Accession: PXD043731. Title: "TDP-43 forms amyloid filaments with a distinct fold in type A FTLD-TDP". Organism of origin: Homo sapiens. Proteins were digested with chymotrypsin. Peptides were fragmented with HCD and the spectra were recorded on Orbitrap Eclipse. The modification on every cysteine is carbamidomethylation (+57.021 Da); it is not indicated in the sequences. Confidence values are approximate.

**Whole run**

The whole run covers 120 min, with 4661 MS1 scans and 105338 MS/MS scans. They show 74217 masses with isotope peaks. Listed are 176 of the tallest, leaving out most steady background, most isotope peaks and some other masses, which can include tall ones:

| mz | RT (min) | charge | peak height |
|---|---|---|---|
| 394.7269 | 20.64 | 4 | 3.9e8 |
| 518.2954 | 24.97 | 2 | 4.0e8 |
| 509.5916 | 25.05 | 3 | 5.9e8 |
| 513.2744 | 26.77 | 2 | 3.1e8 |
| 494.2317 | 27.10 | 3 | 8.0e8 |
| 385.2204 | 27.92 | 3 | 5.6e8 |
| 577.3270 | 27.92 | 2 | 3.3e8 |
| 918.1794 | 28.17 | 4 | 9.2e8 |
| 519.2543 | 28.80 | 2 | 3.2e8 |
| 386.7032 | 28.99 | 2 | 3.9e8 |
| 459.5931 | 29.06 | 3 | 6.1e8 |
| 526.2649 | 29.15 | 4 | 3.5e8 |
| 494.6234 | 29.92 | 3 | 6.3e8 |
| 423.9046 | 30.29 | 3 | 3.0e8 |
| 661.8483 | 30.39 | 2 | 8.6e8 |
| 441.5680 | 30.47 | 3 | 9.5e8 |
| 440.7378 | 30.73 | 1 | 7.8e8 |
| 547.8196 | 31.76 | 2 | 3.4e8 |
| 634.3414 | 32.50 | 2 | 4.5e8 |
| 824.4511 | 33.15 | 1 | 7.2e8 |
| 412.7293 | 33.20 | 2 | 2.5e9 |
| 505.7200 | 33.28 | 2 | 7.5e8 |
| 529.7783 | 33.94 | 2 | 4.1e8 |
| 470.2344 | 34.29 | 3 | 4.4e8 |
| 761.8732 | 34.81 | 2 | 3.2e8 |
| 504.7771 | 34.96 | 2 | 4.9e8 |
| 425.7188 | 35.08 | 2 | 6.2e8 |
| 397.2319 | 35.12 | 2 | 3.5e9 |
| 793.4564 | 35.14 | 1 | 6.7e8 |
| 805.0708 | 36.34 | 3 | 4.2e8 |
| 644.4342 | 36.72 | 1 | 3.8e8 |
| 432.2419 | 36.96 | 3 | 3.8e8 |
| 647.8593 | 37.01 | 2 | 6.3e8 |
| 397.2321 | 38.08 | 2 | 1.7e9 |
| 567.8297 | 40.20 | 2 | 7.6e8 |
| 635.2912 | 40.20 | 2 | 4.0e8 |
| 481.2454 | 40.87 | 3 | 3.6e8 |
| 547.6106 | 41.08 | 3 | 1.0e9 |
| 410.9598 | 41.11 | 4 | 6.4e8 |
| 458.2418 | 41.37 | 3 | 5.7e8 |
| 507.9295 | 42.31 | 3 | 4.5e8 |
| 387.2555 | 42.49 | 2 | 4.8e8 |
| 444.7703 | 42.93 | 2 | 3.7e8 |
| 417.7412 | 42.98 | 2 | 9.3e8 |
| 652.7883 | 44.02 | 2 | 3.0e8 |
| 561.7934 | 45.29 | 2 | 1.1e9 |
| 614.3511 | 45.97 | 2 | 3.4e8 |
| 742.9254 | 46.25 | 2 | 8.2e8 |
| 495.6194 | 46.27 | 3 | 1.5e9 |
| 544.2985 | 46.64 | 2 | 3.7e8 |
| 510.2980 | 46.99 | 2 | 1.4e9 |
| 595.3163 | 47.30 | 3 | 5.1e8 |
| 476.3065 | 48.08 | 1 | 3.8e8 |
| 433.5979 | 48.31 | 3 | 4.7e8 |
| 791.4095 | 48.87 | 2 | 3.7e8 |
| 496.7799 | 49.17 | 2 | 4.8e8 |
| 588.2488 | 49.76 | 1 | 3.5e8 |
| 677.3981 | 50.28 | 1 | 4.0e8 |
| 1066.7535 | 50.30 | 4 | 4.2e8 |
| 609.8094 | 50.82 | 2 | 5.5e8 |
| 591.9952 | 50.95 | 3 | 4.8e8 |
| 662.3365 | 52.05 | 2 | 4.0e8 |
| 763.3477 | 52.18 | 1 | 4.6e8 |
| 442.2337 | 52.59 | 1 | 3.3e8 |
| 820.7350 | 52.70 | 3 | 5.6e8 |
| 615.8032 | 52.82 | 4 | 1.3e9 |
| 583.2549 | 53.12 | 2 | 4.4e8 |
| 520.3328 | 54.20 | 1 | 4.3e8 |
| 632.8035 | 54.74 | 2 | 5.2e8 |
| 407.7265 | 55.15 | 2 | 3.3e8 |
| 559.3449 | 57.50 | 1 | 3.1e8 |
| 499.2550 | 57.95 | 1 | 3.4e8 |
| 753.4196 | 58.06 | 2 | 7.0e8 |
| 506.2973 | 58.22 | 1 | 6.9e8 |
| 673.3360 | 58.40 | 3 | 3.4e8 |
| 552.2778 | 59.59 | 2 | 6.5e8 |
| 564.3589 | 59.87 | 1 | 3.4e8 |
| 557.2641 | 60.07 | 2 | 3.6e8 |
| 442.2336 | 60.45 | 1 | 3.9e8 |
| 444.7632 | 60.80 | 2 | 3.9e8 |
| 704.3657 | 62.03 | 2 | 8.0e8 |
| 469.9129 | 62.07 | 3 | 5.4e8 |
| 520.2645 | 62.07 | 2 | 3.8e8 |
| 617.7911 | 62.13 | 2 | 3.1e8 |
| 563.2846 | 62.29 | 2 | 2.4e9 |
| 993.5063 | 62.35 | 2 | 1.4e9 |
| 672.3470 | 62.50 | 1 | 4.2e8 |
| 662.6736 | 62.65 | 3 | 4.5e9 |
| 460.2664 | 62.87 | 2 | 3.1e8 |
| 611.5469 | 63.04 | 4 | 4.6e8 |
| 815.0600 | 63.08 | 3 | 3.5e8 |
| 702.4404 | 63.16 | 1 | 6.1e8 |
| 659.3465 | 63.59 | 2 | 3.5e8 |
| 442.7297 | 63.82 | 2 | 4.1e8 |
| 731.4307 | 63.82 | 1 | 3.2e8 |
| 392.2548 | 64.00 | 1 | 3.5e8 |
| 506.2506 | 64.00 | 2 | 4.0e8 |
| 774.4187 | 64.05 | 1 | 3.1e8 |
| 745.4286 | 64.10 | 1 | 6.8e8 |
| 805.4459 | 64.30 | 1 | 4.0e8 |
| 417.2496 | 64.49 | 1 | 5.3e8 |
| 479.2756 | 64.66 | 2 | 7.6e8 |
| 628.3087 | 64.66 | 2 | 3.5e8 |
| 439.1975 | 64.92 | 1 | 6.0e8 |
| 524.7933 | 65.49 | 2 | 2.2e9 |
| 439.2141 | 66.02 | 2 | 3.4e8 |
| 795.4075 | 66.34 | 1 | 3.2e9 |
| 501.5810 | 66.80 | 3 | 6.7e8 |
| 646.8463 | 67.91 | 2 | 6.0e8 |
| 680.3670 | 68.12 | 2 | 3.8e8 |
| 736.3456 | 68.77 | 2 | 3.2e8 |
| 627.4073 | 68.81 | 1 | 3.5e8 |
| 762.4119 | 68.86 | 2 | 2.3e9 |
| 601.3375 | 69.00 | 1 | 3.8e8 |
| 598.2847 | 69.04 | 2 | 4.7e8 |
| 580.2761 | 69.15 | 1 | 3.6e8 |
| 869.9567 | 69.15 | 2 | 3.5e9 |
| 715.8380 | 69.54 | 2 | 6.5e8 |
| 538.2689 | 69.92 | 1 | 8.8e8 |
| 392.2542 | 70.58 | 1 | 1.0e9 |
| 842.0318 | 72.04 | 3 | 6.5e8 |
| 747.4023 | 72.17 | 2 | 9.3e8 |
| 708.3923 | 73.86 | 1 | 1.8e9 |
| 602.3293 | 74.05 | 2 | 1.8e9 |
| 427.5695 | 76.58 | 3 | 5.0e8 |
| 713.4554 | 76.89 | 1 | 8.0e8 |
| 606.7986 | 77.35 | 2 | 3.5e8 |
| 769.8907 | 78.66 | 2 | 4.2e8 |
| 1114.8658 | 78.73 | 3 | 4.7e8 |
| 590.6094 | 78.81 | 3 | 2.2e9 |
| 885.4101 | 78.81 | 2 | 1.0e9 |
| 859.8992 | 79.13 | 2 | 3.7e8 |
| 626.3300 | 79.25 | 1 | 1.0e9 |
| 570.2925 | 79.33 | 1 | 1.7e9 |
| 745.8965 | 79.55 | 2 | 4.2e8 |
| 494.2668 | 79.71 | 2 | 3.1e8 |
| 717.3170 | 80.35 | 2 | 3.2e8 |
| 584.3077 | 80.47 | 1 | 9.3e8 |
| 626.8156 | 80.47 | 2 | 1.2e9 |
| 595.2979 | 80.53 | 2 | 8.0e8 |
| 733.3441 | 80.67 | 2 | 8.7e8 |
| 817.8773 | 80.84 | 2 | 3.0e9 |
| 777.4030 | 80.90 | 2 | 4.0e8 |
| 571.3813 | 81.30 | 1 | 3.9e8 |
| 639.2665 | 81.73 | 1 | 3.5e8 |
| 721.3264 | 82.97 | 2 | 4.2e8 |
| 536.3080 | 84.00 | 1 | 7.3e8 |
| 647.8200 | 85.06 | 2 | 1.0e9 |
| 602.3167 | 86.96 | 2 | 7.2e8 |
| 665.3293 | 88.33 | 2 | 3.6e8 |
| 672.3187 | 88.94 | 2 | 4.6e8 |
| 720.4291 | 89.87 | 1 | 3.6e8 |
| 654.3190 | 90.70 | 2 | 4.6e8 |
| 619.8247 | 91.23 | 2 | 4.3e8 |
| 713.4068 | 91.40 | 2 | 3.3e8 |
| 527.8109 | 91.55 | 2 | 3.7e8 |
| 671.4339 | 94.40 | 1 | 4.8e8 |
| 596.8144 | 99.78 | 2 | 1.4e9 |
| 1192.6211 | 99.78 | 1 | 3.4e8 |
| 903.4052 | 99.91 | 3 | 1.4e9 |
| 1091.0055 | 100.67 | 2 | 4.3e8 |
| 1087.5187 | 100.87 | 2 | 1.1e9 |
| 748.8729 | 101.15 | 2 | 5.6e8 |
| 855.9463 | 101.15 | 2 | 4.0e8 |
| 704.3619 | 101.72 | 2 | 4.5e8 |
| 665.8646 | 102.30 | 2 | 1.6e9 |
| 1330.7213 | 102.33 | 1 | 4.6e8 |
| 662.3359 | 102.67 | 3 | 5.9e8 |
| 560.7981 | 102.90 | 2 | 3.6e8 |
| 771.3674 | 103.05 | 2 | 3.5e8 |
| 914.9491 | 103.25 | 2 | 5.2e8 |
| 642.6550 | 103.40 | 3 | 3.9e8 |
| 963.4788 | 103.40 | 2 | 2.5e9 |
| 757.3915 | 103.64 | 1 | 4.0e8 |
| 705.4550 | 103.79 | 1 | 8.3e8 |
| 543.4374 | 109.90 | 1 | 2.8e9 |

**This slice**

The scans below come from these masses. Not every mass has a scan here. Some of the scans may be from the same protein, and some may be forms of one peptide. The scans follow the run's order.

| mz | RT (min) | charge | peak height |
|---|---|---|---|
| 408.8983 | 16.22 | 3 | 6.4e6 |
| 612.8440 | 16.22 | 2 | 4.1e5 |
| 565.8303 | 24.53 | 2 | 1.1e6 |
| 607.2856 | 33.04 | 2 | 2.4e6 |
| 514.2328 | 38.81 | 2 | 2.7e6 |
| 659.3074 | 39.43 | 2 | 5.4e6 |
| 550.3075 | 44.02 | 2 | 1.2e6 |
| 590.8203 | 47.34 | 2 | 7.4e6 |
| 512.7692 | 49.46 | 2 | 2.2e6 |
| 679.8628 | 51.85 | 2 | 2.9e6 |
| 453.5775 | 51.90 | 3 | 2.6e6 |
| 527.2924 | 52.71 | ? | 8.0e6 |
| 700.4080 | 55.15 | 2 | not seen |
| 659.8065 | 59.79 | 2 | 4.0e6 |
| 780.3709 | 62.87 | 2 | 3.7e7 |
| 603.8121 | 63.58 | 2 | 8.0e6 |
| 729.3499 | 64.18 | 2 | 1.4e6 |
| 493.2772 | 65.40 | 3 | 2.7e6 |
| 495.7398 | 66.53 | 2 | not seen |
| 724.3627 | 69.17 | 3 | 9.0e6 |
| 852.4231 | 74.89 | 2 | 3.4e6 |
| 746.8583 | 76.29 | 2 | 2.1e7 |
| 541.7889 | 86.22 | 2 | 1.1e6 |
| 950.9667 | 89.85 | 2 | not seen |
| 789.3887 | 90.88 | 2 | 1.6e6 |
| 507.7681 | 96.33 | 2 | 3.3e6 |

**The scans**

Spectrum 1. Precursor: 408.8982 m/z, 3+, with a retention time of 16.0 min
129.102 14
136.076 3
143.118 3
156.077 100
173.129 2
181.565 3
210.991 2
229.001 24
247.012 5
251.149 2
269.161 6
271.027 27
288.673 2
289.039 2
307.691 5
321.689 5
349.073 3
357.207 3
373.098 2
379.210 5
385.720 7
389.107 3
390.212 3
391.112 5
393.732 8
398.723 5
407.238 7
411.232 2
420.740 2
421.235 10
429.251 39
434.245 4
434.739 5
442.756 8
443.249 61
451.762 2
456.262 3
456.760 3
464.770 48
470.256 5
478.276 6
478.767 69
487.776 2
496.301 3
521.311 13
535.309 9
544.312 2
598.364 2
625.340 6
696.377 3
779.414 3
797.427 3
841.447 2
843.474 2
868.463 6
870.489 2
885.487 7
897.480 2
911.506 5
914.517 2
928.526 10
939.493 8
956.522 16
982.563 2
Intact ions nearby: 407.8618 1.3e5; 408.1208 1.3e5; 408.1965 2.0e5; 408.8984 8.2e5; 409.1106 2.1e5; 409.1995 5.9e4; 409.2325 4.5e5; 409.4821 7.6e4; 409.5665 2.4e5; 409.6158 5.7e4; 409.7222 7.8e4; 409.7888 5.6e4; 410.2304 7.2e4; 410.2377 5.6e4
Fragment matches: 156.077 = y1 | 251.149 = y2-H2O | 269.161 = y2 | 321.689 = b5++ | 357.207 = b6++ | 398.723 = b7-H2O++ | 411.232 = y4 | 434.245 = b8-H2O++ | 434.739 = b8-NH3++ | 443.249 = b8++ | 470.256 = b9-NH3++ | 478.767 = b9++ | 496.301 = b4-NH3 | 535.309 = b10++ | 625.340 = b5-NH3 | 696.377 = b6-NH3 | 797.427 = b7-NH3 | 868.463 = b8-NH3 | 885.487 = b8 | 928.526 = a9 | 939.493 = b9-NH3 | 956.522 = b9
Proposed sequence: RIRSEATAAIH
P(correct): 99%

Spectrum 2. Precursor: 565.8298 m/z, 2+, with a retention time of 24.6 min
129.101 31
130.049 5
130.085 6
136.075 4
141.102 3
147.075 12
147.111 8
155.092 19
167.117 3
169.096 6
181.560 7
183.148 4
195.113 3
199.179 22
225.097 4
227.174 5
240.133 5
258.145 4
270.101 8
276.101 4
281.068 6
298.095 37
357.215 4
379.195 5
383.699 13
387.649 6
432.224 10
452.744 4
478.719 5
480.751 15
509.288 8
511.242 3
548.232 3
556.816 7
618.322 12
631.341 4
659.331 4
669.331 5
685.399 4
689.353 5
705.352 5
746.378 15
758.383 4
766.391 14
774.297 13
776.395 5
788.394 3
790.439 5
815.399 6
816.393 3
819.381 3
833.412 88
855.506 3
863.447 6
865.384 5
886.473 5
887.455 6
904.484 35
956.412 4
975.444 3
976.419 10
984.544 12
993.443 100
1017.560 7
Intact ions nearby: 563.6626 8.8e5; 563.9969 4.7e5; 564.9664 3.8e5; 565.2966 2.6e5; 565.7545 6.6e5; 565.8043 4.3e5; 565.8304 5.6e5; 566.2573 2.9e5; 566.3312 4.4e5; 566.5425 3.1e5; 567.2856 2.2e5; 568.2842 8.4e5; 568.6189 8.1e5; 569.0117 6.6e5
Fragment matches: 129.101 = y1-H2O | 130.085 = y1-NH3 | 147.111 = y1 | 199.179 = a2 | 227.174 = b2 | 258.145 = y2-H2O | 452.744 = y8++ | 509.288 = y9++ | 556.816 = prec-H2O++ | 790.439 = y7 | 855.506 = b8 | 886.473 = y8-H2O | 887.455 = y8-NH3 | 904.484 = y8 | 984.544 = b9 | 1017.560 = y9
Proposed sequence: LINARLSSEK
P(correct): 99%

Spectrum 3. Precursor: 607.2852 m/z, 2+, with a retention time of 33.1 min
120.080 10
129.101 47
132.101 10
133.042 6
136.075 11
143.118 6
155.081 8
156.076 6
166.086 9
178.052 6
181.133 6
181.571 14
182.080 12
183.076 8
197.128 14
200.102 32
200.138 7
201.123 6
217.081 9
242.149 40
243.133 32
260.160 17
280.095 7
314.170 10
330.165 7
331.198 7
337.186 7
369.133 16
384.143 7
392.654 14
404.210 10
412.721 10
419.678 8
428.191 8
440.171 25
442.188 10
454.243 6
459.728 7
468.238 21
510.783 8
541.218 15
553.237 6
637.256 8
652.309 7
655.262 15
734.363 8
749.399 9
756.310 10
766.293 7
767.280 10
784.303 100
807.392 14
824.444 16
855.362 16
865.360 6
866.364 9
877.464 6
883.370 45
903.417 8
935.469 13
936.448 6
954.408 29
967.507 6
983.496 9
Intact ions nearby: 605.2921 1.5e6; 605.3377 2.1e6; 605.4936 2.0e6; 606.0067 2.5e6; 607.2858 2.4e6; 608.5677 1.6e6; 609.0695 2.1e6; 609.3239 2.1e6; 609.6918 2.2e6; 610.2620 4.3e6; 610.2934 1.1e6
Fragment matches: 132.101 = y1 | 133.042 = immonium C(cam) | 200.102 = int. AQ | 242.149 = y2-H2O | 243.133 = y2-NH3 | 260.160 = y2 | 314.170 = y3-NH3 | 331.198 = y3 | 369.133 = b3 | 384.143 = b7-NH3++ | 392.654 = b7++ | 440.171 = b4 | 442.188 = b8++ | 541.218 = b5 | 637.256 = b6-H2O | 655.262 = b6 | 756.310 = a7 | 766.293 = b7-H2O | 767.280 = b7-NH3 | 784.303 = b7 | 865.360 = b8-H2O | 883.370 = b8 | 954.408 = b9
Proposed sequence: ACHATNEVAQL
P(correct): 99%

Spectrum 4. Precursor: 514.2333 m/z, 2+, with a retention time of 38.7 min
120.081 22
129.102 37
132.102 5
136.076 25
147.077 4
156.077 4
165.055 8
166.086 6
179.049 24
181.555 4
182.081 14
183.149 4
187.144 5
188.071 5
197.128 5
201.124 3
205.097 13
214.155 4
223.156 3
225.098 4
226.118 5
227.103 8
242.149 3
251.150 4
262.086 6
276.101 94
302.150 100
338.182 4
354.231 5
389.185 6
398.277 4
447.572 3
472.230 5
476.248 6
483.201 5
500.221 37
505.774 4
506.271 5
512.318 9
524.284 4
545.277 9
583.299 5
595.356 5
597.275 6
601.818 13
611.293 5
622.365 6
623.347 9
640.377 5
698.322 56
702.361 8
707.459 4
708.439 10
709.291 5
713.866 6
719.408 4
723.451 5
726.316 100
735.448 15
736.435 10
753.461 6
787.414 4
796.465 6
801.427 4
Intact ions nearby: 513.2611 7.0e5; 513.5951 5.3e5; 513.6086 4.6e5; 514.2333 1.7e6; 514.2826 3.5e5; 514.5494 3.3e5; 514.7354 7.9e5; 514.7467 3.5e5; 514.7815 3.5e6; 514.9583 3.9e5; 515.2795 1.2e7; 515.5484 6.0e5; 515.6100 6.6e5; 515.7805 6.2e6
Fragment matches: 205.097 = y1 | 302.150 = y2 | 472.230 = a4 | 500.221 = b4 | 597.275 = b5 | 698.322 = a6 | 709.291 = b6-NH3 | 726.316 = b6
Proposed sequence: DRNNPEPW
P(correct): 95%

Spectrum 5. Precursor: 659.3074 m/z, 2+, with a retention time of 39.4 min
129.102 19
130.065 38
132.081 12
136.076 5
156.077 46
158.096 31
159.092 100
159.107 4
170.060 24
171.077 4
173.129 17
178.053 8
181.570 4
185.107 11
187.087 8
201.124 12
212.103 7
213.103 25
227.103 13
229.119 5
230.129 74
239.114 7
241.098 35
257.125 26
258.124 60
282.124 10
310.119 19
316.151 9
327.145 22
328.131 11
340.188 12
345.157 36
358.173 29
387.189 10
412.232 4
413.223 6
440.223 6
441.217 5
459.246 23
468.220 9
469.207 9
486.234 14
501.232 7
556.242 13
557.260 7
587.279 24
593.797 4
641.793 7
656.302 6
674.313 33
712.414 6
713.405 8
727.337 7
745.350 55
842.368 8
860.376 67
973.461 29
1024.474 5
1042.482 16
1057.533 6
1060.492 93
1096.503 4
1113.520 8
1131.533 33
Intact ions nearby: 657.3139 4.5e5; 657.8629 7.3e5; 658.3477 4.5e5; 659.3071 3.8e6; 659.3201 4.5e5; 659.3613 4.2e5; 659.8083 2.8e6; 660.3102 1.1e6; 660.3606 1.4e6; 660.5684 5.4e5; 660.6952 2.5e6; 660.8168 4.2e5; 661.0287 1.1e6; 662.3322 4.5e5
Fragment matches: 156.077 = y1 | 159.092 = immonium W | 173.129 = int. SL-CO | 201.124 = int. SL | 229.119 = int. LD | 230.129 = a2 | 239.114 = y2-H2O | 257.125 = y2 | 258.124 = b2 | 316.151 = int. SLD | 327.145 = b3-H2O | 345.157 = b3 | 358.173 = y3 | 387.189 = int. ASLD | 468.220 = y4-H2O | 469.207 = y4-NH3 | 486.234 = y4 | 557.260 = y11-H2O++ | 587.279 = y5 | 656.302 = y6-H2O | 674.313 = y6 | 727.337 = y7-H2O | 745.350 = y7 | 842.368 = y8-H2O | 860.376 = y8 | 973.461 = y9 | 1042.482 = y10-H2O | 1060.492 = y10 | 1113.520 = y11-H2O | 1131.533 = y11
Proposed sequence: WASLDASTQTTH
P(correct): 99%

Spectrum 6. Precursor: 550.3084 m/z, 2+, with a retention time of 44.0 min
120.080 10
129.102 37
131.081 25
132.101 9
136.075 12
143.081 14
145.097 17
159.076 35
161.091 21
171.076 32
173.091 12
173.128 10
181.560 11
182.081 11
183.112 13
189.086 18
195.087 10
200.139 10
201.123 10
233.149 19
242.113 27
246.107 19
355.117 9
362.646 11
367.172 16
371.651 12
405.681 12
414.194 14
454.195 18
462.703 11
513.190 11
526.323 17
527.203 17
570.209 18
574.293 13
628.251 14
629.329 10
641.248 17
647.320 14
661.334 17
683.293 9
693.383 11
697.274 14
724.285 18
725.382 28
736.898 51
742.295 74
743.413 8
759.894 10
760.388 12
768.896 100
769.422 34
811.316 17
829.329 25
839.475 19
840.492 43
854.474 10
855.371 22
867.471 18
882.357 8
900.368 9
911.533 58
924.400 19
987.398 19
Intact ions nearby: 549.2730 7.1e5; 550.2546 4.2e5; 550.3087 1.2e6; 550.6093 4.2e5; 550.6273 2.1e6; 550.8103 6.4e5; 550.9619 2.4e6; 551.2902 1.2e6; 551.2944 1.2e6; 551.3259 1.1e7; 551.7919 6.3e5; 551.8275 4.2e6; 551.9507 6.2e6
Fragment matches: 132.101 = y1 | 161.091 = a2 | 171.076 = b2-H2O | 189.086 = b2 | 233.149 = y2 | 242.113 = b3-H2O | 526.323 = y5 | 574.293 = b6 | 839.475 = a9 | 840.492 = y8 | 867.471 = b9 | 911.533 = y9
Proposed sequence: STAASRPPVTL
P(correct): 99%

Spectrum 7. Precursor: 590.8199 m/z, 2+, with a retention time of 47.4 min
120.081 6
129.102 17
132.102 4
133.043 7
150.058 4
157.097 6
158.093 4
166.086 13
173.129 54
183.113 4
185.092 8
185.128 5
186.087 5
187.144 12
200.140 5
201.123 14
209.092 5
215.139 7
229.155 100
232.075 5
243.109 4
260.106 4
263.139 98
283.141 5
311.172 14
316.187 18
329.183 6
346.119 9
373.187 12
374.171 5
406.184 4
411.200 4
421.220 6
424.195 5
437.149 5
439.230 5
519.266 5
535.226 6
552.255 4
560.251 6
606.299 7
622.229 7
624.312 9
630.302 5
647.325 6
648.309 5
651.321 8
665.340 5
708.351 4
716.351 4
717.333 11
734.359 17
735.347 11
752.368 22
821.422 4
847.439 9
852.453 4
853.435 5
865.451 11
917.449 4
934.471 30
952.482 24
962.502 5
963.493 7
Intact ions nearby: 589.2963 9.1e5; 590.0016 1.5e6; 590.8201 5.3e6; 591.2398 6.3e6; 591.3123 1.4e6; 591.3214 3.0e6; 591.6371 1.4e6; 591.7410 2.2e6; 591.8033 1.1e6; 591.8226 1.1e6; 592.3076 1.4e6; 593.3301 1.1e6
Fragment matches: 132.102 = y1 | 157.097 = int. SP-CO | 158.093 = int. QG-CO | 173.129 = a2 | 183.113 = b2-H2O | 185.092 = int. SP | 186.087 = int. QG | 187.144 = int. TI-CO | 201.123 = b2 | 215.139 = int. TI | 229.155 = y2 | 311.172 = b3-H2O | 316.187 = y3 | 329.183 = b3 | 424.195 = int. GQHT | 439.230 = int. HTIS | 651.321 = b6 | 734.359 = b7-H2O | 735.347 = b7-NH3 | 752.368 = b7 | 847.439 = b8-H2O | 852.453 = y8 | 865.451 = b8 | 934.471 = b9-H2O | 952.482 = b9 | 962.502 = y9-H2O | 963.493 = y9-NH3
Proposed sequence: SIQGQHTISPL
P(correct): 99%

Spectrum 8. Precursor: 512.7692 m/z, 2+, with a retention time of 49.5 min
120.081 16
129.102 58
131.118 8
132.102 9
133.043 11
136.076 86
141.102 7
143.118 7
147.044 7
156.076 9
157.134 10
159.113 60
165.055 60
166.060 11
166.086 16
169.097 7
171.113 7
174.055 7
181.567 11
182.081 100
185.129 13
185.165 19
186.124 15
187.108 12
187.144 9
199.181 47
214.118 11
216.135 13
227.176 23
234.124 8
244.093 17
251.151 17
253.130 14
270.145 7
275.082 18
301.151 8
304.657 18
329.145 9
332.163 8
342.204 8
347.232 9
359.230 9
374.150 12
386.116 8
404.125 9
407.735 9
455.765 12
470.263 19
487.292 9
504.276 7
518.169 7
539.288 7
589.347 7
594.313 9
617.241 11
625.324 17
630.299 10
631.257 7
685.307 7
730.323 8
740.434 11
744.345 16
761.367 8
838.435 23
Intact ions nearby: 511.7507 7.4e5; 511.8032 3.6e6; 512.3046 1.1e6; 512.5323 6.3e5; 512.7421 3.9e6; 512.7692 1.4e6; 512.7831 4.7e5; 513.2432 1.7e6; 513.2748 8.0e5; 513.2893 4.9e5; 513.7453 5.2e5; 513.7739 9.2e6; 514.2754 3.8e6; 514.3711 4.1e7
Fragment matches: 132.102 = y1 | 136.076 = immonium Y | 159.113 = a2 | 169.097 = b2-H2O | 187.108 = b2 | 301.151 = b3 | 329.145 = int. NVD | 347.232 = y3 | 625.324 = y5 | 838.435 = y7
Proposed sequence: SVNVDYSKL
P(correct): 95%

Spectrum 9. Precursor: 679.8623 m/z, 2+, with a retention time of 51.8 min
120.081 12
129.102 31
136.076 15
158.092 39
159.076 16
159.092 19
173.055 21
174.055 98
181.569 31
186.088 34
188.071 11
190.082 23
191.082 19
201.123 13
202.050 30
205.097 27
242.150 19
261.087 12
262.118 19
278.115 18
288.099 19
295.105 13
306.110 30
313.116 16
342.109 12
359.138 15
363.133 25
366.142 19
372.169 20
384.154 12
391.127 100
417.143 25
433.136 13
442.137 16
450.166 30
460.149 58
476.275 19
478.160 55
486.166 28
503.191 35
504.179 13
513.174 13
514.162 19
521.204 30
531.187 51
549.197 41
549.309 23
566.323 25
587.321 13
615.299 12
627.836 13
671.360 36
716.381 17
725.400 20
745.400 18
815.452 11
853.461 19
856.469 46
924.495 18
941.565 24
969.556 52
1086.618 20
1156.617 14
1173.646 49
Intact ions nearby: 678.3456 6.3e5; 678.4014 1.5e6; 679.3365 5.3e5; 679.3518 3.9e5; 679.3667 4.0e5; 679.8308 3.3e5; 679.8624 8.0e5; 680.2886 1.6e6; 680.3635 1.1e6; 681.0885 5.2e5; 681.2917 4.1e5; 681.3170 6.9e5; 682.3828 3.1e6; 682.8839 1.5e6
Fragment matches: 158.092 = a2 | 159.092 = immonium W | 186.088 = b2 | 205.097 = y1 | 262.118 = y2 | 313.116 = b4-NH3 | 372.169 = y3-H2O | 476.275 = b9-H2O++ | 549.309 = b10++ | 587.321 = y10++ | 671.360 = prec-NH3++ | 856.469 = b8 | 969.556 = b9 | 1086.618 = y9 | 1156.617 = y10-NH3 | 1173.646 = y10
Proposed sequence: NASGERIKIQGW
P(correct): 99%

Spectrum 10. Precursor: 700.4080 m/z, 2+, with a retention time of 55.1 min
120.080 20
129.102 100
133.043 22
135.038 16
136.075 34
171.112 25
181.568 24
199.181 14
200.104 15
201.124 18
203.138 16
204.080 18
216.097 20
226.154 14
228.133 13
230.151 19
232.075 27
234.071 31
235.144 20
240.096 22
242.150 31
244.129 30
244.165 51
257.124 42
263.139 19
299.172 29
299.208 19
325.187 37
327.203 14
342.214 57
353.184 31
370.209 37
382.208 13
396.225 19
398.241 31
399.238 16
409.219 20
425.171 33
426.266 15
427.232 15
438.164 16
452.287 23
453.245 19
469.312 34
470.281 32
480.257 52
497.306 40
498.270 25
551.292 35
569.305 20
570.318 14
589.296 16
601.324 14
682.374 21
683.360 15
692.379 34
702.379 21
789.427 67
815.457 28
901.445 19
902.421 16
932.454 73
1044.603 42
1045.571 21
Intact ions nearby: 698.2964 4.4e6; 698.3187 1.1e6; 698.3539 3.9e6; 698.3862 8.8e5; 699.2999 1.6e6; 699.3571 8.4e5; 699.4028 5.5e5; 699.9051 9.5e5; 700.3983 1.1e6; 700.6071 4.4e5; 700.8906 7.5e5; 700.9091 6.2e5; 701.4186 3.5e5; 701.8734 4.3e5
Fragment matches: no assignments
Proposed sequence: no reliable match

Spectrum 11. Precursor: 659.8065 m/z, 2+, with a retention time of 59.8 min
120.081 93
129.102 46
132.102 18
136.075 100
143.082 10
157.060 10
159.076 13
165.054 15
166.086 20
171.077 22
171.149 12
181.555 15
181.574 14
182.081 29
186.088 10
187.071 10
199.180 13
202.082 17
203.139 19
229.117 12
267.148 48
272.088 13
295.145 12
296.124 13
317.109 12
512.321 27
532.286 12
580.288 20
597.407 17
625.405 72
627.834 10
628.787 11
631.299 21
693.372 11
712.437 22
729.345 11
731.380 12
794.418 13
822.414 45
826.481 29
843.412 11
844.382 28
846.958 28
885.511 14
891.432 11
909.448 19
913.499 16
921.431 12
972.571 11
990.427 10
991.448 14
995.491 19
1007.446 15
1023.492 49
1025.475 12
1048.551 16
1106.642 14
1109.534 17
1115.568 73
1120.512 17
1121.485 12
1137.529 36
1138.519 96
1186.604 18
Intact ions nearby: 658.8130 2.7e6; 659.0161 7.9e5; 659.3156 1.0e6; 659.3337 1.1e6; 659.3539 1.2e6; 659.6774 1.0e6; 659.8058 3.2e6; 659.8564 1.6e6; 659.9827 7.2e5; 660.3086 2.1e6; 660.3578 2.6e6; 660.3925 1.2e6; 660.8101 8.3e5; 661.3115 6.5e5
Fragment matches: 120.081 = immonium F | 136.075 = immonium Y | 182.081 = y1 | 267.148 = a2 | 295.145 = b2 | 296.124 = y2 | 580.288 = b4 | 693.372 = b5 | 794.418 = a6 | 822.414 = b6 | 891.432 = b7-H2O | 909.448 = b7 | 995.491 = a8 | 1007.446 = y8-NH3 | 1023.492 = b8 | 1109.534 = a9 | 1120.512 = b9-NH3 | 1137.529 = b9
Proposed sequence: FFERLESNNY
P(correct): 99%

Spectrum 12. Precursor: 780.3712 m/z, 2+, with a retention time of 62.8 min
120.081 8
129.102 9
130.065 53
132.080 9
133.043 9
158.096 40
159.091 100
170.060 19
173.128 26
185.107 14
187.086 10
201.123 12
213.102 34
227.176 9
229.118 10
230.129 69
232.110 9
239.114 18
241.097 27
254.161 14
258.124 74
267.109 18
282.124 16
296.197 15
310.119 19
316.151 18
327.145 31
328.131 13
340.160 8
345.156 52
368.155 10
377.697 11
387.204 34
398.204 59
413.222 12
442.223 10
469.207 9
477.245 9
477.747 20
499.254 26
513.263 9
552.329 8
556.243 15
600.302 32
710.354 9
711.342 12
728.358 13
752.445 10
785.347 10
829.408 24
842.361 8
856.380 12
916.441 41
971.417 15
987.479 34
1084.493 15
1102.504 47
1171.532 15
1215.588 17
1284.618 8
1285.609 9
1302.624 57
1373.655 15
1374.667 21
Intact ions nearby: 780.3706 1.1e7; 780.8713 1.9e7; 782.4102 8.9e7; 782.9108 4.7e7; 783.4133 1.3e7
Relative to scan 5, the neutral mass is about 242.13 Da heavier. Shared peaks include scan 5's b2 and b3. Shifted by that mass: scan 5's y1 to 398.204 (y3 here), y2 to 499.254 (y4 here), y3 to 600.302 (y5 here), y4 to 728.358 (y6 here), y5 to 829.408 (y7 here).
Fragment matches: 159.091 = immonium W | 173.128 = int. SL-CO | 201.123 = int. SL | 229.118 = int. LD | 230.129 = a2 | 239.114 = int. TH | 258.124 = b2 | 267.109 = int. HE | 316.151 = int. SLD | 327.145 = b3-H2O | 340.160 = int. TTH | 345.156 = b3 | 368.155 = int. THE | 398.204 = y3 | 469.207 = int. TTHE | 499.254 = y4 | 600.302 = y5 | 710.354 = y6-H2O | 711.342 = y6-NH3 | 728.358 = y6 | 829.408 = y7 | 916.441 = y8 | 987.479 = y9 | 1084.493 = y10-H2O | 1102.504 = y10 | 1215.588 = y11 | 1284.618 = y12-H2O | 1285.609 = y12-NH3 | 1302.624 = y12 | 1373.655 = y13 | 1374.667 = y13 isotope
Proposed sequence: WASLDASTQTTHEL
P(correct): 99%

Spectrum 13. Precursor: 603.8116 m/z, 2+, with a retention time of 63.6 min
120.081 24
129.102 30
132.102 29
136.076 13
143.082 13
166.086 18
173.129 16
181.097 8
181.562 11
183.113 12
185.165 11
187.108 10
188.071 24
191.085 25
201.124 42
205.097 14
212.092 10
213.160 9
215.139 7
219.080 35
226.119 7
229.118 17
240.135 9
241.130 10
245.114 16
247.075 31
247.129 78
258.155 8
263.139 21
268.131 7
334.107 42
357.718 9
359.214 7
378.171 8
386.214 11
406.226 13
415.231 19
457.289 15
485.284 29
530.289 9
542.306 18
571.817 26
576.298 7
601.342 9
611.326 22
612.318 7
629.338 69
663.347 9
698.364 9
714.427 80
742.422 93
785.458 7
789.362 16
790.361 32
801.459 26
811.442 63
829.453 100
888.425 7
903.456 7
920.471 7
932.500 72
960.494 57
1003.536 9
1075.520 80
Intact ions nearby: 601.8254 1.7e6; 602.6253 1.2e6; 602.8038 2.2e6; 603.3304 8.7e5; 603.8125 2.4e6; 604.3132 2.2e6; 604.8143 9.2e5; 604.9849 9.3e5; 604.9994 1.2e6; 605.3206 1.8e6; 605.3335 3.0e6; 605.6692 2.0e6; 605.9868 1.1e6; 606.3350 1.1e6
Fragment matches: 132.102 = y1 | 173.129 = int. SI-CO | 183.113 = int. SI-H2O | 191.085 = int. SM-CO | 201.124 = int. SI | 219.080 = int. SM | 229.118 = y2-H2O | 241.130 = b2-NH3 | 247.075 = int. MD | 247.129 = y2 | 258.155 = b2 | 263.139 = b5-NH3++ | 334.107 = int. SMD | 378.171 = y3 | 386.214 = b3 | 406.226 = b8-H2O++ | 415.231 = b8++ | 457.289 = a4 | 485.284 = b4 | 542.306 = b5 | 601.342 = a6 | 611.326 = b6-H2O | 629.338 = b6 | 714.427 = a7 | 742.422 = b7 | 801.459 = a8 | 811.442 = b8-H2O | 829.453 = b8 | 932.500 = a9 | 960.494 = b9 | 1075.520 = b10
Proposed sequence: TRQVGSISMDL
P(correct): 99%

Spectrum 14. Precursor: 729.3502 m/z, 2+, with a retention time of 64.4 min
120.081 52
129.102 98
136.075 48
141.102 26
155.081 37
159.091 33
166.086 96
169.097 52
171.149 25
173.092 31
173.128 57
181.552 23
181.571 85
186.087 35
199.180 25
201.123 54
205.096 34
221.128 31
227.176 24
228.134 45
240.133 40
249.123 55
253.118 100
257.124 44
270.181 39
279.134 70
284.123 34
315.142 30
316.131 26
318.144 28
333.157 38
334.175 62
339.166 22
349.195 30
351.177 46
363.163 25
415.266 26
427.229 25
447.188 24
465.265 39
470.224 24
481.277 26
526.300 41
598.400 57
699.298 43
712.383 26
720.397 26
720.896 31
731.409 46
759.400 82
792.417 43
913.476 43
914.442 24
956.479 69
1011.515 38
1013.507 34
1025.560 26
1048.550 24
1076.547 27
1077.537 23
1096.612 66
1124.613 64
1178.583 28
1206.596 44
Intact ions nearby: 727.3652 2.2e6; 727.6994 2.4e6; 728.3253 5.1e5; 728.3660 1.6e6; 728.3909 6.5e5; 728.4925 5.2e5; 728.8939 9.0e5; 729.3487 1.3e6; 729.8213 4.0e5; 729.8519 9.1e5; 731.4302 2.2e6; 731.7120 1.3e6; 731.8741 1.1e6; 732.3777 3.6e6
Fragment matches: 120.081 = immonium F | 136.075 = immonium Y | 166.086 = y1 | 173.128 = a2 | 201.123 = b2 | 253.118 = y2 | 318.144 = int. PGY | 427.229 = b4-NH3 | 447.188 = int. PGYE | 699.298 = y6 | 731.409 = a7 | 759.400 = b7 | 913.476 = b9 | 1048.550 = a10 | 1076.547 = b10
Proposed sequence: TVSRDSLPGYESF
P(correct): 95%

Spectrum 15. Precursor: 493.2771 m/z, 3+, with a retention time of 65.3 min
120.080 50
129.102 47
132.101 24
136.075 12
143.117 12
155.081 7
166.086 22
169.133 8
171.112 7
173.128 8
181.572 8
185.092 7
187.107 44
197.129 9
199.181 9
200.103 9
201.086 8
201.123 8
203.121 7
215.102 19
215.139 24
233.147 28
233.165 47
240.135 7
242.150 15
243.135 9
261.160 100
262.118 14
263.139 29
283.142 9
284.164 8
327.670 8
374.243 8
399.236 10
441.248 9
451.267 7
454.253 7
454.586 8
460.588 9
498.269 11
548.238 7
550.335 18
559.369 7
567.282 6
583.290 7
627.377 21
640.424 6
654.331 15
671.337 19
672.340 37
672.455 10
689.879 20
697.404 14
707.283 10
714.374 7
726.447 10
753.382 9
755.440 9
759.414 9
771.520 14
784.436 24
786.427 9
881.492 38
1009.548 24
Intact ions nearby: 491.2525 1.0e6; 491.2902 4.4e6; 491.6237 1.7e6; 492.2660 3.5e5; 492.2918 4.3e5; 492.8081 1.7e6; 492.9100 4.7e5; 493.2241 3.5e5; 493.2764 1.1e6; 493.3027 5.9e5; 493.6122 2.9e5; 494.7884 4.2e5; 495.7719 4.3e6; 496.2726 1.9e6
Fragment matches: 120.080 = immonium F | 136.075 = immonium Y | 169.133 = a2 | 197.129 = b2 | 441.248 = y7++ | 451.267 = y3 | 498.269 = int. PGSKGA | 550.335 = y4 | 689.879 = y13++ | 697.404 = y5 | 784.436 = y6 | 881.492 = y7 | 1009.548 = y9
Proposed sequence: VPGSKGAPSFVRLY
P(correct): 99%

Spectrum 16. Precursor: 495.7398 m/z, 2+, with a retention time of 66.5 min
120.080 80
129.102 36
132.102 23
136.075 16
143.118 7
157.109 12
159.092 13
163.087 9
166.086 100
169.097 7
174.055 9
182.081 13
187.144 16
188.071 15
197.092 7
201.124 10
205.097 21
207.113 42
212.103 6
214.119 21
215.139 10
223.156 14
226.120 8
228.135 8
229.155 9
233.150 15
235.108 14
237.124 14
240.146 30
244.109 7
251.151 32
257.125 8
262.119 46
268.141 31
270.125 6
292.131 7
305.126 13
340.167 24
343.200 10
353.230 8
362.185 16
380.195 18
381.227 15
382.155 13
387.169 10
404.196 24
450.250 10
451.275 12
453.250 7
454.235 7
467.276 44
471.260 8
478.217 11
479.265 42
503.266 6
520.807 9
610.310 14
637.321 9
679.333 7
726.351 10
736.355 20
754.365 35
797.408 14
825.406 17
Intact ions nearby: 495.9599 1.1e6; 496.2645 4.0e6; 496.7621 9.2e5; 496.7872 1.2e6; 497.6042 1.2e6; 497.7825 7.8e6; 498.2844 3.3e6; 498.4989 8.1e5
Fragment matches: 120.080 = immonium F | 166.086 = y1 | 223.156 = a2 | 237.124 = y2 | 251.151 = b2 | 340.167 = b6-H2O++ | 362.185 = b3-H2O | 380.195 = b3 | 404.196 = b8-H2O++ | 479.265 = b4 | 610.310 = b5 | 679.333 = b6-H2O | 736.355 = b7-H2O | 754.365 = b7 | 797.408 = a8 | 825.406 = b8
Proposed sequence: HLEVMSGAF
P(correct): 95%

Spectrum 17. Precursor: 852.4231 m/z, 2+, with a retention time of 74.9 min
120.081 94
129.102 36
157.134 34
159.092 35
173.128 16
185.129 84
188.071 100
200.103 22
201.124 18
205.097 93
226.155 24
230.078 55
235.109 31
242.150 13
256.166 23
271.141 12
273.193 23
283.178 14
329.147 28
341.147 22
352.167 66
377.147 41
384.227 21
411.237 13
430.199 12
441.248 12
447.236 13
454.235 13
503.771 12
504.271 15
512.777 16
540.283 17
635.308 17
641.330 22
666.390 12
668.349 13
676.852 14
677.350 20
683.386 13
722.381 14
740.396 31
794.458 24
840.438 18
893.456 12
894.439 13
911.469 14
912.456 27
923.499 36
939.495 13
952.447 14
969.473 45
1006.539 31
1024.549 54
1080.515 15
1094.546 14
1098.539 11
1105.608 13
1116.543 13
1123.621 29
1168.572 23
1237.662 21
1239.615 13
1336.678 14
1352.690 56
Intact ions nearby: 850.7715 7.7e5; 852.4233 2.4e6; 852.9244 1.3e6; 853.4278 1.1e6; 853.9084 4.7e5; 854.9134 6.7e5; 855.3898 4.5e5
Fragment matches: 120.081 = immonium F | 157.134 = a2 | 159.092 = immonium W | 173.128 = int. TV-CO | 185.129 = b2 | 200.103 = int. AQ | 201.124 = int. TV | 205.097 = y1 | 226.155 = int. PK | 230.078 = int. ND | 256.166 = b3 | 271.141 = int. AAQ | 283.178 = int. GPK | 329.147 = int. VND | 352.167 = y2 | 377.147 = int. NDF | 384.227 = b4 | 411.237 = int. QGPK | 430.199 = int. TVND | 441.248 = b5 | 503.771 = b10-H2O++ | 504.271 = b10-NH3++ | 512.777 = b10++ | 666.390 = b7 | 676.852 = b13++ | 677.350 = b13++ isotope | 794.458 = b8 | 923.499 = b9 | 1006.539 = b10-H2O | 1024.549 = b10 | 1105.608 = b11-H2O | 1123.621 = b11 | 1237.662 = b12 | 1352.690 = b13
Proposed sequence: IAAQGPKQETVNDFW
P(correct): 99%

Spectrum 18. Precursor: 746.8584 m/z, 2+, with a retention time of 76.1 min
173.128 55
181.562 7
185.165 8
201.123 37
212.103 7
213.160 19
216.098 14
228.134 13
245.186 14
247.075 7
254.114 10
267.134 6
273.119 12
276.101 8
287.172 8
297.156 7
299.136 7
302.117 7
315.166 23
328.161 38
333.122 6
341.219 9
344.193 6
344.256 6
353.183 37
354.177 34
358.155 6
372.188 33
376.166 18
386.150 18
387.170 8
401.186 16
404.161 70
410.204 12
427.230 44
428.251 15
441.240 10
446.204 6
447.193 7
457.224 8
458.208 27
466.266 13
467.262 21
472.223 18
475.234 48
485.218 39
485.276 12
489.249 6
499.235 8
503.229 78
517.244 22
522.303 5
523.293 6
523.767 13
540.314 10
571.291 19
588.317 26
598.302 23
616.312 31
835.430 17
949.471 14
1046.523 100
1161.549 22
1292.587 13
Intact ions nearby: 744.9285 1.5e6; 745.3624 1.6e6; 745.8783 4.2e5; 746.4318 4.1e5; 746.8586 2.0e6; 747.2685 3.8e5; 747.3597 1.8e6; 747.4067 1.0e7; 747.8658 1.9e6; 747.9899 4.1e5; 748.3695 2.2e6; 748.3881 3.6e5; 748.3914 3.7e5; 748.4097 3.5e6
Fragment matches: 173.128 = a2 | 201.123 = b2 | 267.134 = y2 | 299.136 = int. PNS | 447.193 = b4 | 475.234 = y8++ | 522.303 = y4 | 523.767 = y9++ | 835.430 = y7 | 949.471 = y8 | 1046.523 = y9 | 1161.549 = y10 | 1292.587 = y11
Proposed sequence: SLMDPNSPERVTF
P(correct): 99%

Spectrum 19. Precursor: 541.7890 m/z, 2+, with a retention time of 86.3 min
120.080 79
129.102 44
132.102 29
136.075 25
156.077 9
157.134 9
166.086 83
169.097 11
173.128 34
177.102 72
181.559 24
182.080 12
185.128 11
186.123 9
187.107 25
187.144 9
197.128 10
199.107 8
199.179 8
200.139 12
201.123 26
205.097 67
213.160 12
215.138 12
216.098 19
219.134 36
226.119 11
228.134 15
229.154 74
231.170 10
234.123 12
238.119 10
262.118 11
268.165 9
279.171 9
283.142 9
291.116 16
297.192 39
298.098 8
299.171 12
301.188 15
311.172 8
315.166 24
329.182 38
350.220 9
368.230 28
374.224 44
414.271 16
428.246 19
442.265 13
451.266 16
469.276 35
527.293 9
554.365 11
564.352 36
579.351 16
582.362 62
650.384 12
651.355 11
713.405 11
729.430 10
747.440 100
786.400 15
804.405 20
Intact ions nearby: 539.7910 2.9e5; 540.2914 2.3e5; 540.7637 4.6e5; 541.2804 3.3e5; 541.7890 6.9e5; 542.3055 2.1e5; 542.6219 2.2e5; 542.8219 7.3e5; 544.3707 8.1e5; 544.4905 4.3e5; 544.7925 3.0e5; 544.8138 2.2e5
Fragment matches: 120.080 = immonium F | 166.086 = y1 | 177.102 = a2 | 205.097 = b2 | 279.171 = y2 | 297.192 = int. PAK | 301.188 = int. KAT | 368.230 = int. PAKA | 374.224 = y7++ | 414.271 = int. KATI | 469.276 = int. PAKAT | 579.351 = y5 | 582.362 = int. PAKATI | 650.384 = y6 | 729.430 = y7-H2O | 747.440 = y7 | 786.400 = b8-H2O | 804.405 = b8
Proposed sequence: GFMPAKATIF
P(correct): 99%

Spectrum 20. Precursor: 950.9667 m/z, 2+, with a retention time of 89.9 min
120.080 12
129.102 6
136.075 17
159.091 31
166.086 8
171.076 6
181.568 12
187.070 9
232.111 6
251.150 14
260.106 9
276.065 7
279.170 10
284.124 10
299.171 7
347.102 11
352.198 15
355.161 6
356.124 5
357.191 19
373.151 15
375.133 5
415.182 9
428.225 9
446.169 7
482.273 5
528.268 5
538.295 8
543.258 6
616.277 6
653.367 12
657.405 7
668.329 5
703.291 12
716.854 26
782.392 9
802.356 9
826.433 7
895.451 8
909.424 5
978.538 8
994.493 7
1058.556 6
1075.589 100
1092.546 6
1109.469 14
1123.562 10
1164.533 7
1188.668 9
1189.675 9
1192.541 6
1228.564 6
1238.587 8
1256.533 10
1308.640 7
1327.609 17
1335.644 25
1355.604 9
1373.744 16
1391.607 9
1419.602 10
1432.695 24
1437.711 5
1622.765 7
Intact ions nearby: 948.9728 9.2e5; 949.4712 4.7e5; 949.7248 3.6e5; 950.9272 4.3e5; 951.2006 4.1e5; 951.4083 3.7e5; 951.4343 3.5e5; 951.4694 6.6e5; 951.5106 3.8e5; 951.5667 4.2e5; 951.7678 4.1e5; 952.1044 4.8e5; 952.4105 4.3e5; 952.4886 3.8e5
Fragment matches: 120.080 = immonium F | 166.086 = y1 | 251.150 = b2 | 279.170 = y2 | 352.198 = b3 | 657.405 = b6-H2O | 1308.640 = b12 | 1622.765 = b16
Proposed sequence: IHTPIITSNDSEGAGELF
P(correct): 90%

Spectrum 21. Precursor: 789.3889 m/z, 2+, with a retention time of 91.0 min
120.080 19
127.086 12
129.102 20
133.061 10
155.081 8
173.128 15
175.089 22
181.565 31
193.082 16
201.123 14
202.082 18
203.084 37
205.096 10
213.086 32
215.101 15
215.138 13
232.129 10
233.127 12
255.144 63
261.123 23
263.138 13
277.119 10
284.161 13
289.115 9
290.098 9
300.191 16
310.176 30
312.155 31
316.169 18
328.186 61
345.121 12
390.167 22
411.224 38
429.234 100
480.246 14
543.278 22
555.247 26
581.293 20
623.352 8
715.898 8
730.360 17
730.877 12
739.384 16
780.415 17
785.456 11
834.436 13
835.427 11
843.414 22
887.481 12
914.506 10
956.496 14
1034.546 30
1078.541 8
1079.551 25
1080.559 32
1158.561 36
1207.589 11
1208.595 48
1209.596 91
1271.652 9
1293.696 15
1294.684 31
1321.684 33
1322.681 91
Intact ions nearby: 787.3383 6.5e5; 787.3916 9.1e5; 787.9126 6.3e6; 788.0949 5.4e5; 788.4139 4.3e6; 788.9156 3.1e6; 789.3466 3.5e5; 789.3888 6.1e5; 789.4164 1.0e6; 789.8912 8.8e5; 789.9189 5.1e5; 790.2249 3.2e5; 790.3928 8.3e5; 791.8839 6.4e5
Fragment matches: 175.089 = a2 | 193.082 = y2 | 203.084 = b2 | 289.115 = y3-H2O | 290.098 = y3-NH3 | 316.169 = b3 | 785.456 = b7 | 914.506 = b8 | 1158.561 = b10 | 1271.652 = b11
Proposed sequence: AMIIDKLEEDINSS
P(correct): 90%

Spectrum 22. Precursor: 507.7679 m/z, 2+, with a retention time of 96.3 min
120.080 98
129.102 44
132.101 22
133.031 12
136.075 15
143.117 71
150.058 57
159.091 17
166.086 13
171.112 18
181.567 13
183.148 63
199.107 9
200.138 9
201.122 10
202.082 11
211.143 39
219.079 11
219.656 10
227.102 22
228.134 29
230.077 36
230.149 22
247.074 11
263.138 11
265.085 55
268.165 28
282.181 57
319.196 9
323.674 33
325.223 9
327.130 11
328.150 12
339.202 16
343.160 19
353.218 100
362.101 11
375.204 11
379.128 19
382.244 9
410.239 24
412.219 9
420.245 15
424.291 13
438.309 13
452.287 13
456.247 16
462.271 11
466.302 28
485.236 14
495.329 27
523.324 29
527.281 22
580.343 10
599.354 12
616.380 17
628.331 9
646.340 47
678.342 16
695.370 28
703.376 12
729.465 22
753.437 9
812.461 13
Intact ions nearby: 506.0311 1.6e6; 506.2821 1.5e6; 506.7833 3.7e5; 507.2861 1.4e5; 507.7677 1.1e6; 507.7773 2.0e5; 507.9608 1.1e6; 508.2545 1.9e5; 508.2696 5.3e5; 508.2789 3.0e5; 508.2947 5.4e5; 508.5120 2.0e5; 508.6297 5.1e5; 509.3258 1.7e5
Fragment matches: 143.117 = a2 | 150.058 = y1 | 171.112 = b2 | 247.074 = y2-H2O | 265.085 = y2 | 268.165 = b3 | 282.181 = int. PIA | 343.160 = int. IND | 353.218 = int. PIAA | 362.101 = y3-NH3 | 379.128 = y3 | 424.291 = a5 | 452.287 = b5 | 466.302 = int. PIAAI | 495.329 = a6 | 523.324 = b6 | 580.343 = int. PIAAIN
Proposed sequence: GLPIAAINDM
P(correct): 99%

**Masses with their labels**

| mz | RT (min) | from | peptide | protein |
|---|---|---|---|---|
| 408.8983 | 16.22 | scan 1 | RIRSEATAAIH | NARS2 |
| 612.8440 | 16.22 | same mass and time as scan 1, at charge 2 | RIRSEATAAIH | NARS2 |
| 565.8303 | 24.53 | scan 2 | LINARLSSEK | PCBP1 |
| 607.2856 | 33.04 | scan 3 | ACHATNEVAQL | MPC1 |
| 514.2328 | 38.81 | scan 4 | DRNNPEPW | NDUFA4 |
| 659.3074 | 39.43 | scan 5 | WASLDASTQTTH | PCBP1 |
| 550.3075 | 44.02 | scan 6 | STAASRPPVTL | PCBP1 (or a close relative) |
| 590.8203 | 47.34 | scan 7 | SIQGQHTISPL | PCBP1 |
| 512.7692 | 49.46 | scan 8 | SVNVDYSKL | NDUFA4 |
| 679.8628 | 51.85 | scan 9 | NASGERIKIQGW | NARS2 |
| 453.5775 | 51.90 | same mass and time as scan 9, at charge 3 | NASGERIKIQGW | NARS2 |
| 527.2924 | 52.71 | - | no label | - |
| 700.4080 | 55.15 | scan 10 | no label | - |
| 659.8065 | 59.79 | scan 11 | FFERLESNNY | FGF2 |
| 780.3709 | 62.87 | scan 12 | WASLDASTQTTHEL | PCBP1 |
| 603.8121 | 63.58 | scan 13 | TRQVGSISMDL | AP1B1 |
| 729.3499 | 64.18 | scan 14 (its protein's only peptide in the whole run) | TVSRDSLPGYESF | DTX3L (rests on one peptide) |
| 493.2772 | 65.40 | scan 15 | VPGSKGAPSFVRLY | EIF2A |
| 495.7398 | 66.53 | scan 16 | HLEVMSGAF | NARS2 |
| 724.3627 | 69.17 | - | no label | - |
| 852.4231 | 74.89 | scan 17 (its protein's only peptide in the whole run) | IAAQGPKQETVNDFW | PTPRE (rests on one peptide) |
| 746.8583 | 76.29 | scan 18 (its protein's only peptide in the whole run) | SLMDPNSPERVTF | GET4 (rests on one peptide) |
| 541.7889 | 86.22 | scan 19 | GFMPAKATIF | EIF2A |
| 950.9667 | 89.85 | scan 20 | IHTPIITSNDSEGAGELF | NARS2 |
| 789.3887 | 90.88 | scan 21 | AMIIDKLEEDINSS | PCBP1 |
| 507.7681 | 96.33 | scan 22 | GLPIAAINDM | MPC1 |

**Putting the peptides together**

- Scans 1, 9, 16 and 20: 4 peptides of Asparaginyl-tRNA synthetase (NARS2, Q96I59). These scans cover residues 38-49, 157-167, 178-195 and 224-232 of its 477 residues.
- Scans 2, 5, 6, 7, 12 and 21: 6 peptides of Poly(rC)-binding protein 1 (PCBP1, Q15365). These scans cover residues 73-86, 90-100, 223-233, 271-284 and 342-351 of its 356 residues. 1 of the peptides could also come from a close relative.
- Scans 3 and 22: 2 peptides of Mitochondrial pyruvate carrier 1 (MPC1, Q9Y5U8). These scans cover residues 35-44 and 82-92 of its 109 residues.
- Scans 4 and 8: 2 peptides of Cytochrome c oxidase subunit NDUFA4 (NDUFA4, O00483). These scans cover residues 46-53 and 66-74 of its 81 residues.
- Scans 15 and 19: 2 peptides of Eukaryotic translation initiation factor 2A (EIF2A, Q9BY44). These scans cover residues 188-201 and 293-302 of its 585 residues.